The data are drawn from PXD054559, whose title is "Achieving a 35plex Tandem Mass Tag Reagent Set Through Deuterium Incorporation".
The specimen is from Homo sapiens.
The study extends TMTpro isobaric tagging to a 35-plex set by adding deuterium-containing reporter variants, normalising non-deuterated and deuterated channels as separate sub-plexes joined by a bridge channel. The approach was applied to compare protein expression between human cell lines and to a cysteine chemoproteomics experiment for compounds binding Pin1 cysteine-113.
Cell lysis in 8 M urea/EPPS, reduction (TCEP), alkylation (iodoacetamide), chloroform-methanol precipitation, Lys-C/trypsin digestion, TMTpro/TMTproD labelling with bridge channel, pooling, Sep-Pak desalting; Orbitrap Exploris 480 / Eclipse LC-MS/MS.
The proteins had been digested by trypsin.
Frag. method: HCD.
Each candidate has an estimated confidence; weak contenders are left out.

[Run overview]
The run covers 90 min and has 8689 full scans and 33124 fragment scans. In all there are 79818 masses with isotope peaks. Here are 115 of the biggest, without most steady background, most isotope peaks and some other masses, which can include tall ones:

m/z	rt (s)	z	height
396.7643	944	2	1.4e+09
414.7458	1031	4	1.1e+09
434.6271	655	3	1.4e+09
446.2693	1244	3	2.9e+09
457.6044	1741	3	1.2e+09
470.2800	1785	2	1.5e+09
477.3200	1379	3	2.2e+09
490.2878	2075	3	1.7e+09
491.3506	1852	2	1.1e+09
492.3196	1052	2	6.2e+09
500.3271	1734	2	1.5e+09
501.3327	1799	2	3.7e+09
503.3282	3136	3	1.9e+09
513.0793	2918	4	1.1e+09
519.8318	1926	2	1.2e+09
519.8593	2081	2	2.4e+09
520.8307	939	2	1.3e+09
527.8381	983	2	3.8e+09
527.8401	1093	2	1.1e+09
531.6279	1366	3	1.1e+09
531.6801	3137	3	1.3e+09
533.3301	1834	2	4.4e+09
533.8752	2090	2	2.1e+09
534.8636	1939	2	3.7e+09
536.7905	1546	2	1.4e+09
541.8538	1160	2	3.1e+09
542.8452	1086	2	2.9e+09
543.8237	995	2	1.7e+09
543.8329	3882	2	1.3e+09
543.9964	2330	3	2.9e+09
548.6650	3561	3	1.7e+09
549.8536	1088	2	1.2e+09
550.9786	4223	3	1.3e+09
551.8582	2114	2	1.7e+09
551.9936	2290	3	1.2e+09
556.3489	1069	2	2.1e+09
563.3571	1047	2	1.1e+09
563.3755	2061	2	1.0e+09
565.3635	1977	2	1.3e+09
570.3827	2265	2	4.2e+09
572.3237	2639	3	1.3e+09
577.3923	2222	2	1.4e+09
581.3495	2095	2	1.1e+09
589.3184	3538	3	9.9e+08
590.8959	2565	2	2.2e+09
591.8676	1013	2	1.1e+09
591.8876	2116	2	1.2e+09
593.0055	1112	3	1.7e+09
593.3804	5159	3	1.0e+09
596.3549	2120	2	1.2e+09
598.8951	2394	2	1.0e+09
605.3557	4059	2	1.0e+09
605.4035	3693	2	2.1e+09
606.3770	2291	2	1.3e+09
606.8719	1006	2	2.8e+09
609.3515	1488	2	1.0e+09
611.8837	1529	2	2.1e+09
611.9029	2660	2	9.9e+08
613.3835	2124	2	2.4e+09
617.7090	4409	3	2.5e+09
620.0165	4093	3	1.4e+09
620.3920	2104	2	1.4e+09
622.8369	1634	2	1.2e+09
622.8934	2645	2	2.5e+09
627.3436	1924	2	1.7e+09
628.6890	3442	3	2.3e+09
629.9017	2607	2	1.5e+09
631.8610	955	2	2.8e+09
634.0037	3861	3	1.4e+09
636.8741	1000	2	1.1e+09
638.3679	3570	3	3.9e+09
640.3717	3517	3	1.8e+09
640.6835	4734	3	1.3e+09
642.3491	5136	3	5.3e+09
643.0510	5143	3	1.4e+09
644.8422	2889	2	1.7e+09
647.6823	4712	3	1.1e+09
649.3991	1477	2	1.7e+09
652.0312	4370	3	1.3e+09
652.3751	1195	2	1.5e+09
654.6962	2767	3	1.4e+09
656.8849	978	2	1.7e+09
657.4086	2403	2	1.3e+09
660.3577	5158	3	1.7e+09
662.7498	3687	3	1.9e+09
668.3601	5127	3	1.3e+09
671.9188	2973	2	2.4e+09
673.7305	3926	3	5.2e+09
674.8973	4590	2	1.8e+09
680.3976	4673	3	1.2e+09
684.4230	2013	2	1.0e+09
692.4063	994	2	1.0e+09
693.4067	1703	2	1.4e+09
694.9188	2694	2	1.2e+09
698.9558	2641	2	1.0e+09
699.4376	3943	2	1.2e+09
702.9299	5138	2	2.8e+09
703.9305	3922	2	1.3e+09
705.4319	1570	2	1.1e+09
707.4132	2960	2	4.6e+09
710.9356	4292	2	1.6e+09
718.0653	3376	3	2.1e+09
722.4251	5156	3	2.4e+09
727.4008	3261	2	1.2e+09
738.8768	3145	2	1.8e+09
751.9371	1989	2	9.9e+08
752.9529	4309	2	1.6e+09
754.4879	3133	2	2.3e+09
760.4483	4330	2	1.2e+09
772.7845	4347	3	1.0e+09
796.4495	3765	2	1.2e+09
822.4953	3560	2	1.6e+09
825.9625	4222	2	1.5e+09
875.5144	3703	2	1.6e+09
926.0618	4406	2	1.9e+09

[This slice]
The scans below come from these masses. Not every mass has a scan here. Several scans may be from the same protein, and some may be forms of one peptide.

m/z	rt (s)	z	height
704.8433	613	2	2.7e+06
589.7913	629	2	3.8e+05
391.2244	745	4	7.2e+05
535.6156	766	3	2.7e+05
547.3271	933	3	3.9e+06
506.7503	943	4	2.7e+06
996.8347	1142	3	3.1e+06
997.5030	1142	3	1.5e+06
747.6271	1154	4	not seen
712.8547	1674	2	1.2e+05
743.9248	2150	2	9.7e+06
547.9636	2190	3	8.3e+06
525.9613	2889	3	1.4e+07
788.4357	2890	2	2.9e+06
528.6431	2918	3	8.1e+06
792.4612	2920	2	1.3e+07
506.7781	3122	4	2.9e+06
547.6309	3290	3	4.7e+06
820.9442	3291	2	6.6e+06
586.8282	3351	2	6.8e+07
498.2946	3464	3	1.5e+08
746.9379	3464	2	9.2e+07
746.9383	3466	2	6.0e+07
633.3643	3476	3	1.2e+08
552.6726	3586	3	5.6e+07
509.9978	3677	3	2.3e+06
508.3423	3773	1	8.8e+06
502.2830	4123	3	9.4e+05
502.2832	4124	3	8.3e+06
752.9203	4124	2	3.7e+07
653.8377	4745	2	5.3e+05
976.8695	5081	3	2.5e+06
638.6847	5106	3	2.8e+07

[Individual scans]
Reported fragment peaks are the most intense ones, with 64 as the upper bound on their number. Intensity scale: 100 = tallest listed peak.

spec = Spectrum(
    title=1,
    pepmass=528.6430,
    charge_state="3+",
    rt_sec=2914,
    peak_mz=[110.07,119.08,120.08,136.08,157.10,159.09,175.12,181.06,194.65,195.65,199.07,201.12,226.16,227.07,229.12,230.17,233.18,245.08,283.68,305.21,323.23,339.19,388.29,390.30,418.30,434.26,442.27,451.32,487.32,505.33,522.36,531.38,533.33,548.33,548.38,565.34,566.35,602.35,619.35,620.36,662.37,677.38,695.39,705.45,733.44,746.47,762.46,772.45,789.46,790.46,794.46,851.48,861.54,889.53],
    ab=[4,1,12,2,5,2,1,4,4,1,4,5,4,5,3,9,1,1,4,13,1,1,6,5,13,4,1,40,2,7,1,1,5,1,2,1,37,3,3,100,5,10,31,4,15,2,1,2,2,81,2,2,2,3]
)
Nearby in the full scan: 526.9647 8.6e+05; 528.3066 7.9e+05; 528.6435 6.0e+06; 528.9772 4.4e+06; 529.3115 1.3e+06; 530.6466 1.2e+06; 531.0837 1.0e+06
Leading candidate: [TMTpro]-LSDIGVEDK[TMTpro] [0.99]
Protein: Zinc finger protein 503 (ZNF503, Q96F45)
Matched peaks:
157.10	int(GV)
201.12	int(DI-CO)
226.16	y1++
227.07	int(ED-H2O)
229.12	int(DI)
245.08	int(ED)
283.68	y2++
305.21	whole tag
339.19	y3-H2O++
390.30	a1
418.30	b1
451.32	y1
487.32	b2-H2O
505.33	b2
548.33	y2-H2O
566.35	y2
602.35	b3-H2O
620.36	b3
677.38	y3-H2O
695.39	y3
705.45	a4
733.44	b4
762.46	a5
772.45	b5-H2O
790.46	b5
794.46	y4
851.48	y5
861.54	a6
889.53	b6

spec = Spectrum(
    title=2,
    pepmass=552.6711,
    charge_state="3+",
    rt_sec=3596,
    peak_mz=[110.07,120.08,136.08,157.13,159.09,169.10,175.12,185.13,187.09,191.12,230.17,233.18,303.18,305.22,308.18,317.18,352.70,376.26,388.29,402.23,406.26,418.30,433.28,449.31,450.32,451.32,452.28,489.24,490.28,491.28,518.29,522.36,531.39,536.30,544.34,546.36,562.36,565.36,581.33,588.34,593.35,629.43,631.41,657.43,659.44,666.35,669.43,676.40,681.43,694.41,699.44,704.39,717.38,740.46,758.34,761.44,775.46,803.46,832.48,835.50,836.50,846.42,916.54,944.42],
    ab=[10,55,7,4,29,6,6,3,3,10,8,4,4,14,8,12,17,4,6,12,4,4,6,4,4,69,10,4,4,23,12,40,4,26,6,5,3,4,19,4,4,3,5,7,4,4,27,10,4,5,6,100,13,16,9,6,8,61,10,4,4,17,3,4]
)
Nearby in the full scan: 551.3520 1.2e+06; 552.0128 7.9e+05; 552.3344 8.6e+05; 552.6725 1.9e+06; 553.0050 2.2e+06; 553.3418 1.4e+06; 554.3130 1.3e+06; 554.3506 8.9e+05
Leading candidate: [TMTpro]-SGSPAVLAFAK[TMTpro] [0.99]
Protein: Nuclear pore membrane glycoprotein 210 (NUP210, Q8TEM1)
Matched peaks:
120.08	imm. F
157.13	int(LA-CO)
169.10	int(PA)
185.13	int(LA)
305.22	whole tag
451.32	y1
452.28	int(PAVLA)
518.29	b3-H2O
522.36	y2
536.30	b3
669.43	y3
676.40	a5
704.39	b5
740.46	y4
775.46	a6
803.46	b6
916.54	b7

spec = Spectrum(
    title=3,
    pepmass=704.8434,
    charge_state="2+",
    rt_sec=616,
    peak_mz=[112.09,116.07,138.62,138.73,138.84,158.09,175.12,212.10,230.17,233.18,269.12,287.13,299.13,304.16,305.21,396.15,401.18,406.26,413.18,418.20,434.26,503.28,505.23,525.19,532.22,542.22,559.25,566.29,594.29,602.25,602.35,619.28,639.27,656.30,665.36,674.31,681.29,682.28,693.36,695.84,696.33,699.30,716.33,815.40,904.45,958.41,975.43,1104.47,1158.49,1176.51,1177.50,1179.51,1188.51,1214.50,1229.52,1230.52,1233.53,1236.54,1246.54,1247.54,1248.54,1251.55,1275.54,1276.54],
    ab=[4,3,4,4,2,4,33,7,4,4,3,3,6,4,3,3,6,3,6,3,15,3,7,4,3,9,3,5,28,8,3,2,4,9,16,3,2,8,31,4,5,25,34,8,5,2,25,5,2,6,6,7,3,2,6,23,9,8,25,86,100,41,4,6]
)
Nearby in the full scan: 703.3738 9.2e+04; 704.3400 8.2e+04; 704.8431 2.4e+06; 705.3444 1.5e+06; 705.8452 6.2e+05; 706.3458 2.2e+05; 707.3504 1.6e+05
Leading candidate: [TMTpro]-EC[Carbamidomethyl]VPNSNER [0.99]
Protein: Serotransferrin (TF, Q29443, Bos taurus), a common contaminant
Matched peaks:
112.09	imm. R-NH3
158.09	y1-NH3
175.12	y1
287.13	y2-NH3
299.13	int(PNS)
304.16	y2
305.21	whole tag
401.18	y3-NH3
406.26	a1
413.18	int(PNSN)
418.20	y3
434.26	b1
505.23	y4
542.22	int(PNSNE)
566.29	a2
594.29	b2
602.25	y5-NH3
619.28	y5
665.36	a3
693.36	b3
695.84	precursor-H2O++
696.33	precursor-NH3++
699.30	y6-NH3
716.33	y6
815.40	y7
904.45	b5
958.41	y8-NH3
975.43	y8

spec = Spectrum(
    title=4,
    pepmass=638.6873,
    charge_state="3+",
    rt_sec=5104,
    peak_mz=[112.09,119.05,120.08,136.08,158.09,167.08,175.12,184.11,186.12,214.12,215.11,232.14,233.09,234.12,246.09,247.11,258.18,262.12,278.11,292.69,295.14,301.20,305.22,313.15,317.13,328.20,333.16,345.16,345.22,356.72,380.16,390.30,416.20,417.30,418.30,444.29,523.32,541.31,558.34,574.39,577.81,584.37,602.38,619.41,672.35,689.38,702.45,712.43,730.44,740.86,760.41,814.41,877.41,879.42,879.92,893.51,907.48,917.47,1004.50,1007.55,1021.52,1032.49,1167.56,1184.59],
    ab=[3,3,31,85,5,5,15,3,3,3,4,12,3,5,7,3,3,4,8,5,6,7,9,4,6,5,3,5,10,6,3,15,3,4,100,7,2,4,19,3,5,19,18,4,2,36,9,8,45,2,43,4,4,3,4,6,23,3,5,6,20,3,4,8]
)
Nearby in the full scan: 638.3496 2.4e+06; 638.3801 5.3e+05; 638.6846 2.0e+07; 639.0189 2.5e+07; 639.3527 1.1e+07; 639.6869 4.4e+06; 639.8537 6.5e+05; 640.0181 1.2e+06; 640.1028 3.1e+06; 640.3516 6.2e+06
Leading candidate: [TMTpro]-LPSQYNFAMNVLGR [0.90]
Protein: Nuclear pore membrane glycoprotein 210 (NUP210, Q8TEM1)
Matched peaks:
112.09	imm. R-NH3
120.08	imm. F
136.08	imm. Y
158.09	y1-NH3
175.12	y1
186.12	int(NV-CO)
214.12	int(NV)
215.11	y2-NH3
232.14	y2
234.12	int(NF-CO)
246.09	int(MN)
262.12	int(NF)
278.11	int(YN)
295.14	int(PSQ-H2O)
305.22	whole tag
313.15	int(PSQ)
317.13	int(AMN)
328.20	y3-NH3
333.16	int(NFA)
345.16	int(MNV)
345.22	y3
390.30	a1
416.20	int(AMNV)
418.30	b1
444.29	y4
541.31	y5-NH3
558.34	y5
574.39	a3
584.37	b3-H2O
602.38	b3
672.35	y6-NH3
689.38	y6
702.45	a4
712.43	b4-H2O
730.44	b4
760.41	y7
893.51	b5
907.48	y8
1004.50	y9-NH3
1007.55	b6
1021.52	y9
1167.56	y10-NH3
1184.59	y10

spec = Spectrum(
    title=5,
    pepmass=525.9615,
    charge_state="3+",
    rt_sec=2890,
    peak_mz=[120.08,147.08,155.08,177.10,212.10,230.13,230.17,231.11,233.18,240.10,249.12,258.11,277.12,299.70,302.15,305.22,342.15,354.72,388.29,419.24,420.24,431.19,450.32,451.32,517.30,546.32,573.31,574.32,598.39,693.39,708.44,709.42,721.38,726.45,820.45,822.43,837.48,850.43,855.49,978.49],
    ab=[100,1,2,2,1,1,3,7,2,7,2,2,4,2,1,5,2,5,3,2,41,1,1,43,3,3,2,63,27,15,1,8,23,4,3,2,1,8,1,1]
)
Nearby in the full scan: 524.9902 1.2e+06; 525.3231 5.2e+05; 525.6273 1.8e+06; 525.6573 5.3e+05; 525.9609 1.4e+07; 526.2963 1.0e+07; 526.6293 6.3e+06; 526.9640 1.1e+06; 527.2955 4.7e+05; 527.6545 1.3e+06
Leading candidate: [TMTpro]-DPGFEQFK[TMTpro] [0.99]
Protein: GPI ethanolamine phosphate transferase 2, catalytic subunit (PIGG, Q5H8A4)
Matched peaks:
120.08	imm. F
155.08	int(PG)
240.10	int(EQ-H2O)
249.12	int(FE-CO)
258.11	int(EQ)
277.12	int(FE)
299.70	y2++
302.15	int(PGF)
305.22	whole tag
420.24	b1
431.19	int(PGFE)
451.32	y1
517.30	b2
546.32	a3
574.32	b3
598.39	y2
693.39	a4
708.44	y3-H2O
709.42	y3-NH3
721.38	b4
726.45	y3
822.43	a5
837.48	y4-H2O
850.43	b5
855.49	y4
978.49	b6

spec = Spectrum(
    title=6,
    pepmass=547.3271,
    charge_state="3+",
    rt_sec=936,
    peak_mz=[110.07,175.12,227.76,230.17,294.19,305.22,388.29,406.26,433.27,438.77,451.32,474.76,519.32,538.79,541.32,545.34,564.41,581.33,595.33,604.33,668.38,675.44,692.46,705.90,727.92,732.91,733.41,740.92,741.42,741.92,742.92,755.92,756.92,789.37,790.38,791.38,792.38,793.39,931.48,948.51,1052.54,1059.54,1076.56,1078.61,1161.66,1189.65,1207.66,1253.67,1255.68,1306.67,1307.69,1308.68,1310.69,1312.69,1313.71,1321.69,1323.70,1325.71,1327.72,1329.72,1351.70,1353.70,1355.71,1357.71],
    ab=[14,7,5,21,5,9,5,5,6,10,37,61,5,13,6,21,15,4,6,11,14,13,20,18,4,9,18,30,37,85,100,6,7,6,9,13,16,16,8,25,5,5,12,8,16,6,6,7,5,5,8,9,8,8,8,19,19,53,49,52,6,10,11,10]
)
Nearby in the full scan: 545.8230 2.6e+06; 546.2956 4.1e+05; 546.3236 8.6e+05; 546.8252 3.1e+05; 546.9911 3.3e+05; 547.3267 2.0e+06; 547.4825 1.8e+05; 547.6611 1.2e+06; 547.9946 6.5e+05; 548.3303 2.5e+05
Leading candidate: [TMTpro]-TRPSSDQLK[TMTpro] [0.99]
Protein: Spartin (SPART, Q8N0X7)
Matched peaks:
305.22	whole tag
406.26	b1
438.77	y5-H2O++
451.32	y1
474.76	b6++
538.79	b7++
541.32	precursor-H2O+++
545.34	b2-NH3
564.41	y2
595.33	b8++
675.44	y3-NH3
692.46	y3
931.48	b6-NH3
948.51	b6
1059.54	b7-NH3
1076.56	b7
1078.61	y7
1161.66	a8
1189.65	b8

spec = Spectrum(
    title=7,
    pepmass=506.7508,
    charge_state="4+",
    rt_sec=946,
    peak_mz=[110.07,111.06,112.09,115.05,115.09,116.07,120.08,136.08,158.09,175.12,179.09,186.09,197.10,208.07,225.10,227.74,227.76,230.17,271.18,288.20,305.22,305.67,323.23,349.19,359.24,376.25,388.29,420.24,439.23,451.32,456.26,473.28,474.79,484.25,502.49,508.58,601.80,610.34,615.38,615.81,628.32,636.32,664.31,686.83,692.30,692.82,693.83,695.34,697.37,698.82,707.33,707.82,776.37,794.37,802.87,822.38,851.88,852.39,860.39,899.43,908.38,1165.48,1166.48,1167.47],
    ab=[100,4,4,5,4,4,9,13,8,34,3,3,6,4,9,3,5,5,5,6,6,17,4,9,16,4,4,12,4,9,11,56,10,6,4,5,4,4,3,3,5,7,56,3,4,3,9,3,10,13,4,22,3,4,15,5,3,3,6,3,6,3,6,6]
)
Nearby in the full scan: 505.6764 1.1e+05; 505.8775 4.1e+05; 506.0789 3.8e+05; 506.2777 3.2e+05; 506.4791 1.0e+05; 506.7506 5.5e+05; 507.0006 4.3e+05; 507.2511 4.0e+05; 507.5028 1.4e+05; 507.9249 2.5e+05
Leading candidate: [TMTpro]-DSEADRFSDSHNALR [0.99]
Protein: Nuclear pore membrane glycoprotein 210 (NUP210, Q8TEM1)
Matched peaks:
110.07	imm. H
112.09	imm. R-NH3
120.08	imm. F
158.09	y1-NH3
175.12	y1
186.09	int(NA)
197.10	int(SH-CO)
225.10	int(SH)
271.18	y2-NH3
288.20	y2
305.22	whole tag
305.67	y5++
349.19	y6++
359.24	y3
420.24	b1
456.26	y4-NH3
473.28	y4
502.49	precursor-NH3++++
601.80	y10++
610.34	y5
636.32	b3
664.31	b9++
697.37	y6
698.82	b10-H2O++
707.82	b10++
794.37	y14-NH3++
802.87	y14++
822.38	b5
860.39	b13-NH3++
899.43	y8

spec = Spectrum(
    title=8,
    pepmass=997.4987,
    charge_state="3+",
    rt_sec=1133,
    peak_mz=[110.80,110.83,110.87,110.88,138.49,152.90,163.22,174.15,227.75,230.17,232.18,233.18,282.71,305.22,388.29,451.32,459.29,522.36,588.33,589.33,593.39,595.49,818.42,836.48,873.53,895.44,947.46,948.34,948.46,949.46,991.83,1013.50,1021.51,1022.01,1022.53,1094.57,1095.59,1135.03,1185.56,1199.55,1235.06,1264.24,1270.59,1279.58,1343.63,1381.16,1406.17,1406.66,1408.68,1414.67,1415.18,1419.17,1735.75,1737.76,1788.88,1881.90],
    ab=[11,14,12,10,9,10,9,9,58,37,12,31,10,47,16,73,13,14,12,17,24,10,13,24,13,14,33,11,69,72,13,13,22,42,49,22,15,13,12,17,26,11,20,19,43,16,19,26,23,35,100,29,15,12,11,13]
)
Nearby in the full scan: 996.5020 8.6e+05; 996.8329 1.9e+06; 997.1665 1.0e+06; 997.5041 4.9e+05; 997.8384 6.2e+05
Leading candidate: [TMTpro]-PGETEEPRPPEQ[Deamidated]QDQEGGEAAK[TMTpro] as its M+2 isotope [0.35]; [TMTpro]-PGETEEPRPPEQQ[Deamidated]DQEGGEAAK[TMTpro] as its M+2 isotope [0.30]; [TMTpro]-PGETEEPRPPEQQDQ[Deamidated]EGGEAAK[TMTpro] as its M+2 isotope [0.20]
Protein: E3 ubiquitin-protein ligase ZFP91 (ZFP91, Q96JP5)
Matched peaks for the leading candidate:
305.22	whole tag
451.32	y1
459.29	b2
522.36	y2
588.33	b3
589.33	b3 M+1
593.39	y3
818.42	b5
836.48	y6
947.46	b6
948.46	b14++
1021.51	y16++
1022.01	y16++ M+1
1788.88	y14

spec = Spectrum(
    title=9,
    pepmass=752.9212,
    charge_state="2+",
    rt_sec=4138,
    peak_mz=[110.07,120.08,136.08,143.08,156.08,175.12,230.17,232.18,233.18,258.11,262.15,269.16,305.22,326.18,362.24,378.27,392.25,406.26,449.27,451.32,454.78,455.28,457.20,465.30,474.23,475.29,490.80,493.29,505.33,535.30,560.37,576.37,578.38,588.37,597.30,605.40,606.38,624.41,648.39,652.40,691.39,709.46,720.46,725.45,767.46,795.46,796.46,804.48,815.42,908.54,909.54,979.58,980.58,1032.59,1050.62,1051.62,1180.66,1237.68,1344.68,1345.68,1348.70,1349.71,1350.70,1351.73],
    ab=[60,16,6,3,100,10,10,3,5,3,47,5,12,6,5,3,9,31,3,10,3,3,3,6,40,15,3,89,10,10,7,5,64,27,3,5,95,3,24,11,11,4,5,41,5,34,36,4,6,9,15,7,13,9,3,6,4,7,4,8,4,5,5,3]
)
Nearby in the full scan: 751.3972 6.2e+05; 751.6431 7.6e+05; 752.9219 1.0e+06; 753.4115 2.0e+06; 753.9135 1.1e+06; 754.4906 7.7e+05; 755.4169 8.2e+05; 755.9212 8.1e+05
Leading candidate: [TMTpro]-TELFIAAEGIH [0.99]
Protein: Large ribosomal subunit protein uL2 (RPL8, P62917)
Matched peaks:
110.07	imm. H
120.08	imm. F
156.08	y1
258.11	int(AEG)
269.16	y2
305.22	whole tag
326.18	y3
378.27	a1
406.26	b1
535.30	b2
597.30	y6
648.39	b3
767.46	a4
795.46	b4
908.54	b5
979.58	b6
1050.62	b7

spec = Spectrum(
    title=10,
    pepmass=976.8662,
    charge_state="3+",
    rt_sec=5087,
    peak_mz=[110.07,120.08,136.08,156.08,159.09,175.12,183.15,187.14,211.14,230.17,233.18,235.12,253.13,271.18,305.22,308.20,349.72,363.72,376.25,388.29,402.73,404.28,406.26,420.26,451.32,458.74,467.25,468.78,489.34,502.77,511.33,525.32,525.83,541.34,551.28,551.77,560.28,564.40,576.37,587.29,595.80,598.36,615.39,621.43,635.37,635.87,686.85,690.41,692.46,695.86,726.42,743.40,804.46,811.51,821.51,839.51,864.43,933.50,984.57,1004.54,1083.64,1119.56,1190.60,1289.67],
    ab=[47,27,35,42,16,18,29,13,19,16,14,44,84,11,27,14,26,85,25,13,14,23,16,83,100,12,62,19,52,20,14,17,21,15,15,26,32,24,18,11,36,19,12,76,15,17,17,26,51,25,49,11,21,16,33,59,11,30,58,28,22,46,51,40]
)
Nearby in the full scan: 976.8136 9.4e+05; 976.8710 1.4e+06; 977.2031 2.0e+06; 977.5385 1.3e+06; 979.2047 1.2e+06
Leading candidate: [TMTpro]-AISNNEADAVTLDGGLVYEAGLK[TMTpro] [0.99]
Protein: Serotransferrin (TF, Q29443, Bos taurus), a common contaminant
Matched peaks:
136.08	imm. Y
305.22	whole tag
376.25	b1
451.32	y1
489.34	b2
564.40	y2
576.37	b3
621.43	y3
690.41	b4
692.46	y4
804.46	b5
821.51	y5
933.50	b6
984.57	y6
1004.54	b7
1083.64	y7
1119.56	b8
1190.60	b9
1289.67	b10

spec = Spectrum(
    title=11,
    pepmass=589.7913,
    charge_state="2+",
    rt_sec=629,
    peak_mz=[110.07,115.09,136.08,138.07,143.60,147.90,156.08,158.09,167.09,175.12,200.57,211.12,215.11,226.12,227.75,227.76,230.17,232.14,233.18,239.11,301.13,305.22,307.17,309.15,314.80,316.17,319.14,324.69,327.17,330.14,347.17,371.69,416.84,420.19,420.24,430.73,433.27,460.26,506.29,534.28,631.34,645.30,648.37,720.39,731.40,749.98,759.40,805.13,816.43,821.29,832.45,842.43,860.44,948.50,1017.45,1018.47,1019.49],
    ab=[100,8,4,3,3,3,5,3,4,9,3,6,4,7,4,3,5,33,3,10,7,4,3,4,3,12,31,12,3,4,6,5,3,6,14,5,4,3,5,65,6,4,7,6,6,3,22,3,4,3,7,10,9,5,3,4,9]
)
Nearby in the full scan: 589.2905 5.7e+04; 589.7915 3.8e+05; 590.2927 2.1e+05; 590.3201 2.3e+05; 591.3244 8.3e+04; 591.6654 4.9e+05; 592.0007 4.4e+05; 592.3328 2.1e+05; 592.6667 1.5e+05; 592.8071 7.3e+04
Leading candidate: [TMTpro]-DNPQTHY [0.95]
Protein: Serotransferrin (TF, Q29443, Bos taurus), a common contaminant
Matched peaks:
110.07	imm. H
136.08	imm. Y
211.12	int(TH-CO)
226.12	int(PQ)
239.11	int(TH)
301.13	y2-H2O
305.22	whole tag
309.15	int(PQT-H2O)
319.14	y2
327.17	int(PQT)
420.19	y3
420.24	b1
506.29	a2
534.28	b2
631.34	b3
645.30	y5
731.40	a4
759.40	b4
832.45	a5
842.43	b5-H2O
860.44	b5

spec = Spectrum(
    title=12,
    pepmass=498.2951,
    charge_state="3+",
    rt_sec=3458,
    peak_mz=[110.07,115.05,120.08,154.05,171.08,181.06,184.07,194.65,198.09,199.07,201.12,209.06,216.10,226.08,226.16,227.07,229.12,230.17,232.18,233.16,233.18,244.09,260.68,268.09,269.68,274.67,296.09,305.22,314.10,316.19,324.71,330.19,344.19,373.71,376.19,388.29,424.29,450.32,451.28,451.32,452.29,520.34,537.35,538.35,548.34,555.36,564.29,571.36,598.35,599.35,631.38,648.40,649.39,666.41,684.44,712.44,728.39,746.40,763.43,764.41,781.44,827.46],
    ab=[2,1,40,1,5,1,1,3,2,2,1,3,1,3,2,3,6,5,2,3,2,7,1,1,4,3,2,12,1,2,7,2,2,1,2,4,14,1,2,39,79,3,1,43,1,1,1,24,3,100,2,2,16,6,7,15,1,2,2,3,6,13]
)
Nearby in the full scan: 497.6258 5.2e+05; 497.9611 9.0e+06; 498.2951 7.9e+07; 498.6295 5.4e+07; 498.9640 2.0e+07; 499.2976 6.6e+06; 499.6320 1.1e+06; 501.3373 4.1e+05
Leading candidate: [TMTpro]-FFIDQSK[TMTpro] [0.99]
Protein: Heat shock protein 75 kDa, mitochondrial (TRAP1, Q12931)
Matched peaks:
120.08	imm. F
198.09	int(QS-H2O)
201.12	int(ID-CO)
216.10	int(QS)
226.16	y1++
229.12	int(ID)
244.09	int(DQ)
260.68	y2-H2O++
269.68	y2++
305.22	whole tag
324.71	y3-H2O++
376.19	int(FID)
424.29	a1
451.32	y1
452.29	b1
520.34	y2-H2O
538.35	y2
571.36	a2
599.35	b2
648.40	y3-H2O
649.39	y3-NH3
666.41	y3
684.44	a3
712.44	b3
763.43	y4-H2O
764.41	y4-NH3
781.44	y4
827.46	b4

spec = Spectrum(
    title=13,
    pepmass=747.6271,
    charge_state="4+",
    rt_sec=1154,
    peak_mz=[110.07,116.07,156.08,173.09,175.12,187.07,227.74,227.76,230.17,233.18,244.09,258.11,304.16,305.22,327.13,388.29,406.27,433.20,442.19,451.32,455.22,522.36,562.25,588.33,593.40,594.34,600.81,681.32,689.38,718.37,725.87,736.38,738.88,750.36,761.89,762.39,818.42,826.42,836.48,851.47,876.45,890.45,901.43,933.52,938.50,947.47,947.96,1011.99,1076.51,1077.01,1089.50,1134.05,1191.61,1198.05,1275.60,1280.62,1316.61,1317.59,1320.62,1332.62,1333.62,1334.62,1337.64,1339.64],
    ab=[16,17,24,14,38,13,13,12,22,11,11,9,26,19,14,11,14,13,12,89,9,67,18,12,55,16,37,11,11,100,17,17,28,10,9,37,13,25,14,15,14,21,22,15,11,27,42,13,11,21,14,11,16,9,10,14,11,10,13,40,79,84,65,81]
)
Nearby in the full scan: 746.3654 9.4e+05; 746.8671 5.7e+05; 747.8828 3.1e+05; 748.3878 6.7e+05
Leading candidate: [TMTpro]-PGETEEPRPPEQQDQEGGEAAK[TMTpro] [0.99]
Protein: E3 ubiquitin-protein ligase ZFP91 (ZFP91, Q96JP5)
Matched peaks:
244.09	int(EGG)
258.11	int(GEA)
305.22	whole tag
451.32	y1
522.36	y2
588.33	b3
593.40	y3
600.81	b8++
689.38	b4
762.39	b11++
818.42	b5
826.42	b12++
836.48	y6
890.45	b13++
947.47	b6
947.96	b14++
1011.99	b15++
1076.51	b16++
1077.01	b16++ M+1
1198.05	b19++

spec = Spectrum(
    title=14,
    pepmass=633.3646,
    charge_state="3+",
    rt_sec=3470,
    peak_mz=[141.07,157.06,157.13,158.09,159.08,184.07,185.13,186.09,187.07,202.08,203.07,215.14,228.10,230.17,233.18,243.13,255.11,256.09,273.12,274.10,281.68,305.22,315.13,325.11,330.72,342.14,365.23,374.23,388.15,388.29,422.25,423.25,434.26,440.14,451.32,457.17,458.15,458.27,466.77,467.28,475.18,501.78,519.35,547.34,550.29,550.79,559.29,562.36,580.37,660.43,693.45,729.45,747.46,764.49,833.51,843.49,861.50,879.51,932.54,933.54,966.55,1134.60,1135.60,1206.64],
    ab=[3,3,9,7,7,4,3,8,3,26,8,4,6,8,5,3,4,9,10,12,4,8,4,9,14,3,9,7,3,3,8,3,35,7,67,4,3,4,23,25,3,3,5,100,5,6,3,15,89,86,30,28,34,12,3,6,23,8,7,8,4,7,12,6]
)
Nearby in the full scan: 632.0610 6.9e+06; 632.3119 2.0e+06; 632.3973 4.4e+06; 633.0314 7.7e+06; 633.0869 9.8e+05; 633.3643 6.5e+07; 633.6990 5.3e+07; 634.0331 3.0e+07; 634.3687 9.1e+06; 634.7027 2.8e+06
Leading candidate: [TMTpro]-ELISNASDALEK[TMTpro] [0.99]
Protein: Heat shock protein 75 kDa, mitochondrial (TRAP1, Q12931)
Matched peaks:
141.07	int(AS-H2O)
157.13	int(AL-CO)
158.09	int(NA-CO)
159.08	int(AS)
184.07	int(SN-H2O)
185.13	int(AL)
186.09	int(NA)
187.07	int(DA)
202.08	int(SN)
203.07	int(SD)
215.14	int(LE-CO)
243.13	int(LE)
255.11	int(SNA-H2O)
256.09	int(ASD-H2O)
273.12	int(SNA)
274.10	int(ASD)
281.68	y2-H2O++
305.22	whole tag
374.23	y4-NH3++
388.15	int(NASD)
434.26	b1
451.32	y1
519.35	a2
547.34	b2
562.36	y2-H2O
580.37	y2
660.43	b3
693.45	y3
729.45	b4-H2O
747.46	b4
764.49	y4
833.51	a5
843.49	b5-H2O
861.50	b5
879.51	y5
932.54	b6
933.54	b6 M+1
966.55	y6
1134.60	b8

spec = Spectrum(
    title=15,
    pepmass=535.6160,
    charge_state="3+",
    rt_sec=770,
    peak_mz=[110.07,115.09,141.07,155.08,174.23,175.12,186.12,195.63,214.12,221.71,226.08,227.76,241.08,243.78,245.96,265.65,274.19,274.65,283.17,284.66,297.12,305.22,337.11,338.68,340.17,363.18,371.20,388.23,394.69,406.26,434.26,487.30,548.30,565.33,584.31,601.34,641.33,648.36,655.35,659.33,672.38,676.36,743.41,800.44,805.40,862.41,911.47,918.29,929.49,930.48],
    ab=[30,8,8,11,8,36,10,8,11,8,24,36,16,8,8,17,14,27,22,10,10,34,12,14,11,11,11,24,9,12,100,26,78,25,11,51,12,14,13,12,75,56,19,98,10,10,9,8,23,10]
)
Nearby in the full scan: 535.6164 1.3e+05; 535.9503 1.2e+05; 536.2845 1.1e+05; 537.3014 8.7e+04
Leading candidate: [TMTpro]-ENQEGAANVNVR [0.99]
Protein: Spartin (SPART, Q8N0X7)
Matched peaks:
175.12	y1
186.12	int(NV-CO)
214.12	int(NV)
274.19	y2
305.22	whole tag
371.20	y3-NH3
388.23	y3
406.26	a1
434.26	b1
487.30	y4
548.30	b2
584.31	y5-NH3
601.34	y5
648.36	a3
655.35	y6-NH3
659.33	b3-NH3
672.38	y6
676.36	b3
743.41	y7
800.44	y8
805.40	b4
862.41	b5
911.47	y9-H2O
929.49	y9

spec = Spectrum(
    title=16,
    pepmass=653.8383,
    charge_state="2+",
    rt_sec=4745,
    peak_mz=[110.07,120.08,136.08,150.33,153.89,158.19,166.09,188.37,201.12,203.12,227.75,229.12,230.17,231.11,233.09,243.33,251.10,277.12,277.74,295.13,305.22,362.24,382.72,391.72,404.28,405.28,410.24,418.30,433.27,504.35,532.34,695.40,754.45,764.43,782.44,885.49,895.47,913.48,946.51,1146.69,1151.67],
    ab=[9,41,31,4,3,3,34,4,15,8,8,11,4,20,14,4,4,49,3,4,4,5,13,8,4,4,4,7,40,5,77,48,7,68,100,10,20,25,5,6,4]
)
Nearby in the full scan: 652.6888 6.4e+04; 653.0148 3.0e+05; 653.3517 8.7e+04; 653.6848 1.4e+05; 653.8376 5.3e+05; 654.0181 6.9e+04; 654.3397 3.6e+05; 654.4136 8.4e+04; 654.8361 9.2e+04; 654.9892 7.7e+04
Leading candidate: [TMTpro]-GAVYSMVEF [0.99]
Protein: DNA damage-binding protein 1 (DDB1, Q16531)
Matched peaks:
120.08	imm. F
136.08	imm. Y
166.09	y1
201.12	int(VE-CO)
229.12	int(VE)
233.09	int(YS-H2O)
251.10	int(YS)
277.12	y2-H2O
295.13	y2
305.22	whole tag
362.24	b1
405.28	a2
433.27	b2
504.35	a3
532.34	b3
695.40	b4
754.45	a5
764.43	b5-H2O
782.44	b5
885.49	a6
895.47	b6-H2O
913.48	b6

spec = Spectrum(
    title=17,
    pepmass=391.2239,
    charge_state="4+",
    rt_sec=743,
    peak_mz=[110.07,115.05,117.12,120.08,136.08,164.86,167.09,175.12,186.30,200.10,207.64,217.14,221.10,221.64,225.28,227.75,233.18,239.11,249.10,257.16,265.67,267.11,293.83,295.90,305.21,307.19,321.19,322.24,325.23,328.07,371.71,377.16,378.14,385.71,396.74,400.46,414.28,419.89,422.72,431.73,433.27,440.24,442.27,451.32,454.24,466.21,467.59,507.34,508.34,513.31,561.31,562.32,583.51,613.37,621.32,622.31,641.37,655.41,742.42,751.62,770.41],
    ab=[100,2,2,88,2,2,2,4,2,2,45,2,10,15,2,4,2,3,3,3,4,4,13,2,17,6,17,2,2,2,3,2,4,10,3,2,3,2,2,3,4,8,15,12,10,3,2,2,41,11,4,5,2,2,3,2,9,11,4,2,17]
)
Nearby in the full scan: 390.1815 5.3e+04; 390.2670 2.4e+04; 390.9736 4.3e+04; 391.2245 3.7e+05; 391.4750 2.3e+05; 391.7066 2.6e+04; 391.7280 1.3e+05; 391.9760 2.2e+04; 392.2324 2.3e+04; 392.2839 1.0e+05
Leading candidate: [TMTpro]-HAQEHFGK[TMTpro] [0.99]
Protein: Serotransferrin (TF, Q29443, Bos taurus), a common contaminant
Matched peaks:
110.07	imm. H
120.08	imm. F
200.10	int(AQ)
221.64	b1++
239.11	int(EH-CO)
249.10	int(EH-H2O)
257.16	b2++
267.11	int(EH)
305.21	whole tag
321.19	b3++
385.71	b4++
396.74	y4++
414.28	a1
442.27	b1
451.32	y1
454.24	b5++
466.21	int(AQEH)
508.34	y2
513.31	b2
613.37	a3
641.37	b3
655.41	y3
742.42	a4
770.41	b4

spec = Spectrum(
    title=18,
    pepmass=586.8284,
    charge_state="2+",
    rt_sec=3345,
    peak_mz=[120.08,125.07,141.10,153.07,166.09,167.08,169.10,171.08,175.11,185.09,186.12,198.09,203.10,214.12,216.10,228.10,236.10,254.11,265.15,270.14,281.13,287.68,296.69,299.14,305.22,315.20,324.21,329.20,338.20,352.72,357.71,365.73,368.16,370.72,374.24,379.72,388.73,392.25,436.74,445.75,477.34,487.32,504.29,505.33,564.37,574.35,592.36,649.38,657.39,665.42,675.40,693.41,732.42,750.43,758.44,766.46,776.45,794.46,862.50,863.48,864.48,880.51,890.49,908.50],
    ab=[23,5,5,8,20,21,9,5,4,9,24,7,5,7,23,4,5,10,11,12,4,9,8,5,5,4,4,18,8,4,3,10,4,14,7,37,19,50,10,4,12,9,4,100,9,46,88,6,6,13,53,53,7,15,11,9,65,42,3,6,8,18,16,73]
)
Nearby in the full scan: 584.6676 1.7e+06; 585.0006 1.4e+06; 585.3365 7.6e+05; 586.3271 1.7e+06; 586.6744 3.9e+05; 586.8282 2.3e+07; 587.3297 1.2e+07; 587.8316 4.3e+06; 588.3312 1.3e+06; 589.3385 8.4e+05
Leading candidate: [TMTpro]-SLSTTNVF [0.99]
Protein: DNA damage-binding protein 1 (DDB1, Q16531)
Matched peaks:
120.08	imm. F
166.09	y1
175.11	int(TT-CO)
185.09	int(TT-H2O)
186.12	int(NV-CO)
198.09	int(TN-H2O)
203.10	int(TT)
214.12	int(NV)
216.10	int(TN)
265.15	y2
305.22	whole tag
392.25	b1
477.34	a2
487.32	b2-H2O
505.33	b2
564.37	a3
574.35	b3-H2O
592.36	b3
665.42	a4
675.40	b4-H2O
693.41	b4
766.46	a5
776.45	b5-H2O
794.46	b5
880.51	a6
890.49	b6-H2O
908.50	b6

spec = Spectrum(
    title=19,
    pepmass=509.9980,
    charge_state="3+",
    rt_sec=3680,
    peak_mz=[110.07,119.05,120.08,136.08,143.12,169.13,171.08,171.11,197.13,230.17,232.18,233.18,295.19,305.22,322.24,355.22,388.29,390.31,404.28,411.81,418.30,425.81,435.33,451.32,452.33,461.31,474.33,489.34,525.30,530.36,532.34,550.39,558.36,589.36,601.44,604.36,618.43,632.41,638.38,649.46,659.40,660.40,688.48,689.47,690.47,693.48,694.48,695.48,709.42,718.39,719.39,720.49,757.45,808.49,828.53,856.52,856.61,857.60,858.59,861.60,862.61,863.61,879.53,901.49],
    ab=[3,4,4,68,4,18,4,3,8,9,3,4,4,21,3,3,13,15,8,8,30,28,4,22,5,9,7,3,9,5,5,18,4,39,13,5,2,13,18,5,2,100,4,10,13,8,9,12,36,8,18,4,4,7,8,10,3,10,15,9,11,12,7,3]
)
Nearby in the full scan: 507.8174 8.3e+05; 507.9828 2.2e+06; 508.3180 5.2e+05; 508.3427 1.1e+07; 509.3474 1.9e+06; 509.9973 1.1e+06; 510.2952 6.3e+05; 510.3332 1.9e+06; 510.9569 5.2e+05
Leading candidate: [TMTpro]-GYLAVAVVK[TMTpro] [0.99]
Protein: Serotransferrin (TF, Q29443, Bos taurus), a common contaminant
Matched peaks:
136.08	imm. Y
305.22	whole tag
451.32	y1
525.30	b2
550.39	y2
638.38	b3
649.46	y3
709.42	b4
720.49	y4
808.49	b5
879.53	b6

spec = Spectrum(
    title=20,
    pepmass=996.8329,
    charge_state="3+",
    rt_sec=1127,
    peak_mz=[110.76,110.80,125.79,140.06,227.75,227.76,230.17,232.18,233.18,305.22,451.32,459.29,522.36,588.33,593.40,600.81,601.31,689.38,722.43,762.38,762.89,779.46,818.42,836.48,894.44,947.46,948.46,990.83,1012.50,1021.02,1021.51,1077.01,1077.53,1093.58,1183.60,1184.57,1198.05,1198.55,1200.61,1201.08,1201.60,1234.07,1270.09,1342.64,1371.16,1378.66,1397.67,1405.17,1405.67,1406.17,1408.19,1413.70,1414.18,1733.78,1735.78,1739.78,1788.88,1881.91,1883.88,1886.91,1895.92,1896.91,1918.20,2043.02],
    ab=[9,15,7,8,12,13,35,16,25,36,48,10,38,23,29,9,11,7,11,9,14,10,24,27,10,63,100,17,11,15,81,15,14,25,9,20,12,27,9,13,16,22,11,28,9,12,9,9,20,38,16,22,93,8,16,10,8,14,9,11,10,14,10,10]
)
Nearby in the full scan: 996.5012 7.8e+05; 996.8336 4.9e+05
Leading candidate: [TMTpro]-PGETEEPRPPEQ[Deamidated]QDQEGGEAAK[TMTpro] [0.45]; [TMTpro]-PGETEEPRPPEQQ[Deamidated]DQEGGEAAK[TMTpro] [0.30]
Positional isomers that this scan does not fully resolve.
Protein: E3 ubiquitin-protein ligase ZFP91 (ZFP91, Q96JP5), if the peptide is right
Matched peaks for the leading candidate:
305.22	whole tag
451.32	y1
459.29	b2
522.36	y2
588.33	b3
593.40	y3
600.81	b8++
689.38	b4
722.43	y4
762.38	b11++
762.89	b11++ M+1
779.46	y5
818.42	b5
836.48	y6
947.46	b6
948.46	b14++
990.83	precursor-H2O+++
1012.50	b15++
1021.51	y16++
1077.01	b16++
1077.53	y17-NH3++
1093.58	y8
1183.60	b8-NH3
1198.55	b19++
1200.61	b8
1201.08	y19++
1234.07	b20++
1788.88	y14
1895.92	b14
1896.91	b14 M+1

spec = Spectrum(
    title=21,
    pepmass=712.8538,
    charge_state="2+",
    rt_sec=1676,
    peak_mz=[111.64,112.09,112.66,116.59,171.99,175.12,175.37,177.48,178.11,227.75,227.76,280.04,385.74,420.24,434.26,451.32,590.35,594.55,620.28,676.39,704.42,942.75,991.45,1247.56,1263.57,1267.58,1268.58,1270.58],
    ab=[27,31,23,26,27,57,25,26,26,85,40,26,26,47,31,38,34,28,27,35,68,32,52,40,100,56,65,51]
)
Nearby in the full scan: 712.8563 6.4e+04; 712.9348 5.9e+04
Leading candidate: not identified

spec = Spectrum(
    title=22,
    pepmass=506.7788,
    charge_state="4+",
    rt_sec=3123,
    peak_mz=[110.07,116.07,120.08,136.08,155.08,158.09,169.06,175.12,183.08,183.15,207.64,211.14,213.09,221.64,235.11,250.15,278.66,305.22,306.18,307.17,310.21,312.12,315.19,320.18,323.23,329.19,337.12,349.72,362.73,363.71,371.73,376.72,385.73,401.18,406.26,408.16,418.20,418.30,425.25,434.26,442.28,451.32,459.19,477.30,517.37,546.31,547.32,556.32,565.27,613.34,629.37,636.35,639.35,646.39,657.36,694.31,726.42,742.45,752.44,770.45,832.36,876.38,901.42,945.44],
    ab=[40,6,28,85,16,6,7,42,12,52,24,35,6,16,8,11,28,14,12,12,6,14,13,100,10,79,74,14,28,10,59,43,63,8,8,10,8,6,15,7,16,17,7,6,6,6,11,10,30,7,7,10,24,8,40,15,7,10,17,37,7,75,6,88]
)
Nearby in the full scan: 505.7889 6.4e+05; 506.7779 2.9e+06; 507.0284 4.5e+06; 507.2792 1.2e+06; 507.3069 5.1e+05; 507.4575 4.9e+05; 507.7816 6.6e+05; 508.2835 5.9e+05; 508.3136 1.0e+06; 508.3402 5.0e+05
Leading candidate: [TMTpro]-HGGTIPIVPT[Dehydrated]AEFQDR [0.85]
Protein: Glutamate dehydrogenase 1, mitochondrial (GLUD1, P00367)
Matched peaks:
110.07	imm. H
120.08	imm. F
155.08	int(T[Dehydrated]A)
158.09	y1-NH3
175.12	y1
183.15	int(IP-CO)
211.14	int(IP)
221.64	b1++
250.15	b2++
278.66	b3++
305.22	whole tag
310.21	int(PIV)
320.18	b4-H2O++
329.19	b4++
376.72	b5-H2O++
385.73	b5++
401.18	y3-NH3
418.20	y3
425.25	b6-H2O++
434.26	b6++
442.28	b1
556.32	b3
565.27	y4
629.37	a4
639.35	b4-H2O
657.36	b4
694.31	y5
742.45	a5
752.44	b5-H2O
770.45	b5
945.44	y8

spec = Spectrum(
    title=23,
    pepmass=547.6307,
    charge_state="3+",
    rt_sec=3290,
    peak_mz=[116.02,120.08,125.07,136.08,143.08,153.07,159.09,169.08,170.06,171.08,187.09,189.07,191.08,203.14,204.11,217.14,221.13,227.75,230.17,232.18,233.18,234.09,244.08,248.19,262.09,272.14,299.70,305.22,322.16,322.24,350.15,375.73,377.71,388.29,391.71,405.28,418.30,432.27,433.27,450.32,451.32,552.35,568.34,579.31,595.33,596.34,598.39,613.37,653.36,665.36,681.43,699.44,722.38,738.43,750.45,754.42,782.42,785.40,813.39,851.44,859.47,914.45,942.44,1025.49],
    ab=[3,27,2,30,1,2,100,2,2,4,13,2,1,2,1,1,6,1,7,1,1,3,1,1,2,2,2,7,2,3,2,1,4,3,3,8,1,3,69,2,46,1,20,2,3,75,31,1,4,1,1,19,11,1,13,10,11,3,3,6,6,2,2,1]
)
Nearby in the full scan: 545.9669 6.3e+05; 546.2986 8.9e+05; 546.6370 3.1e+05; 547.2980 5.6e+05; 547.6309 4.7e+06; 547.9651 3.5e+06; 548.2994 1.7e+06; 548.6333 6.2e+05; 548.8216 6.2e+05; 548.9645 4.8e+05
Leading candidate: [TMTpro]-QYWC[Carbamidomethyl]TFK[TMTpro] [0.99]
Protein: Fermitin family homolog 2 (FERMT2, Q96AC1)
Matched peaks:
120.08	imm. F
136.08	imm. Y
159.09	imm. W
234.09	int(C[Carbamidomethyl]T-CO)
244.08	int(C[Carbamidomethyl]T-H2O)
262.09	int(C[Carbamidomethyl]T)
299.70	y2++
305.22	whole tag
322.16	int(YW-CO)
350.15	int(YW)
405.28	a1
433.27	b1
451.32	y1
568.34	a2
579.31	b2-NH3
596.34	b2
598.39	y2
681.43	y3-H2O
699.44	y3
754.42	a3
782.42	b3
859.47	y4
914.45	a4
942.44	b4
1025.49	b5-H2O

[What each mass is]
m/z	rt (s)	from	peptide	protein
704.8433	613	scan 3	[TMTpro]-EC[Carbamidomethyl]VPNSNER	TF of Bos taurus, a contaminant
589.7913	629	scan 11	[TMTpro]-DNPQTHY	TF of Bos taurus, a contaminant
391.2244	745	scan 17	[TMTpro]-HAQEHFGK[TMTpro]	TF of Bos taurus, a contaminant
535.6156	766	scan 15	[TMTpro]-ENQEGAANVNVR	SPART
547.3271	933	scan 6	[TMTpro]-TRPSSDQLK[TMTpro]	SPART
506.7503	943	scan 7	[TMTpro]-DSEADRFSDSHNALR	NUP210
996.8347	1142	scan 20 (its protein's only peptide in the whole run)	[TMTpro]-PGETEEPRPPEQ[Deamidated]QDQEGGEAAK[TMTpro] (only a guess)	ZFP91, if the peptide is right (rests on one peptide)
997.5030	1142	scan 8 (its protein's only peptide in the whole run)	[TMTpro]-PGETEEPRPPEQ[Deamidated]QDQEGGEAAK[TMTpro] as its M+2 isotope (uncertain)	ZFP91 (rests on one peptide)
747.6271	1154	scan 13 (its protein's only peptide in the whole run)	[TMTpro]-PGETEEPRPPEQQDQEGGEAAK[TMTpro]	ZFP91 (rests on one peptide)
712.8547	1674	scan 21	no label	-
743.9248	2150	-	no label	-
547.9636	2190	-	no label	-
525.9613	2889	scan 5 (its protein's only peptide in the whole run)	[TMTpro]-DPGFEQFK[TMTpro]	PIGG (rests on one peptide)
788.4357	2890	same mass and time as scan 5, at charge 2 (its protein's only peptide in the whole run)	[TMTpro]-DPGFEQFK[TMTpro]	PIGG (rests on one peptide)
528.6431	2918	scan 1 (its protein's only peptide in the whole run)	[TMTpro]-LSDIGVEDK[TMTpro]	ZNF503 (rests on one peptide)
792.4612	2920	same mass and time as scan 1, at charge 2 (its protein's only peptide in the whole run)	[TMTpro]-LSDIGVEDK[TMTpro]	ZNF503 (rests on one peptide)
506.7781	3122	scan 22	[TMTpro]-HGGTIPIVPT[Dehydrated]AEFQDR	GLUD1
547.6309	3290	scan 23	[TMTpro]-QYWC[Carbamidomethyl]TFK[TMTpro]	FERMT2
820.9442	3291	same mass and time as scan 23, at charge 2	[TMTpro]-QYWC[Carbamidomethyl]TFK[TMTpro]	FERMT2
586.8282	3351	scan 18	[TMTpro]-SLSTTNVF	DDB1
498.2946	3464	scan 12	[TMTpro]-FFIDQSK[TMTpro]	TRAP1
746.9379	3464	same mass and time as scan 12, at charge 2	[TMTpro]-FFIDQSK[TMTpro]	TRAP1
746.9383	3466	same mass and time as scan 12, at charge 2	[TMTpro]-FFIDQSK[TMTpro]	TRAP1
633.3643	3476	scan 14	[TMTpro]-ELISNASDALEK[TMTpro]	TRAP1
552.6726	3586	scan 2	[TMTpro]-SGSPAVLAFAK[TMTpro]	NUP210
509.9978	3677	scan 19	[TMTpro]-GYLAVAVVK[TMTpro]	TF of Bos taurus, a contaminant
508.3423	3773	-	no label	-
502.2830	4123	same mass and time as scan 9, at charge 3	[TMTpro]-TELFIAAEGIH	RPL8
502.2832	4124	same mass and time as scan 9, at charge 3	[TMTpro]-TELFIAAEGIH	RPL8
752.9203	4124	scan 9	[TMTpro]-TELFIAAEGIH	RPL8
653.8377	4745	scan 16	[TMTpro]-GAVYSMVEF	DDB1
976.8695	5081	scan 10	[TMTpro]-AISNNEADAVTLDGGLVYEAGLK[TMTpro]	TF of Bos taurus, a contaminant
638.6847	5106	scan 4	[TMTpro]-LPSQYNFAMNVLGR	NUP210

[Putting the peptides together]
- Scans 2, 4 and 7: 3 peptides of Nuclear pore membrane glycoprotein 210 (NUP210, Q8TEM1). These scans cover residues 164-178, 1233-1246 and 1725-1735 of its 1887 residues.
- Scans 3, 10, 11, 17 and 19: 5 peptides of Serotransferrin (TF, Q29443, Bos taurus), a common contaminant. These scans cover residues 69-91, 107-113, 292-299, 448-456 and 531-539 of its 704 residues.
- Scans 6 and 15: 2 peptides of Spartin (SPART, Q8N0X7). These scans cover residues 354-362 and 637-648 of its 666 residues.
- Scans 12 and 14: 2 peptides of Heat shock protein 75 kDa, mitochondrial (TRAP1, Q12931). These scans cover residues 115-126 and 425-431 of its 704 residues.
- Scans 16 and 18: 2 peptides of DNA damage-binding protein 1 (DDB1, Q16531). These scans cover residues 643-650 and 868-876 of its 1140 residues.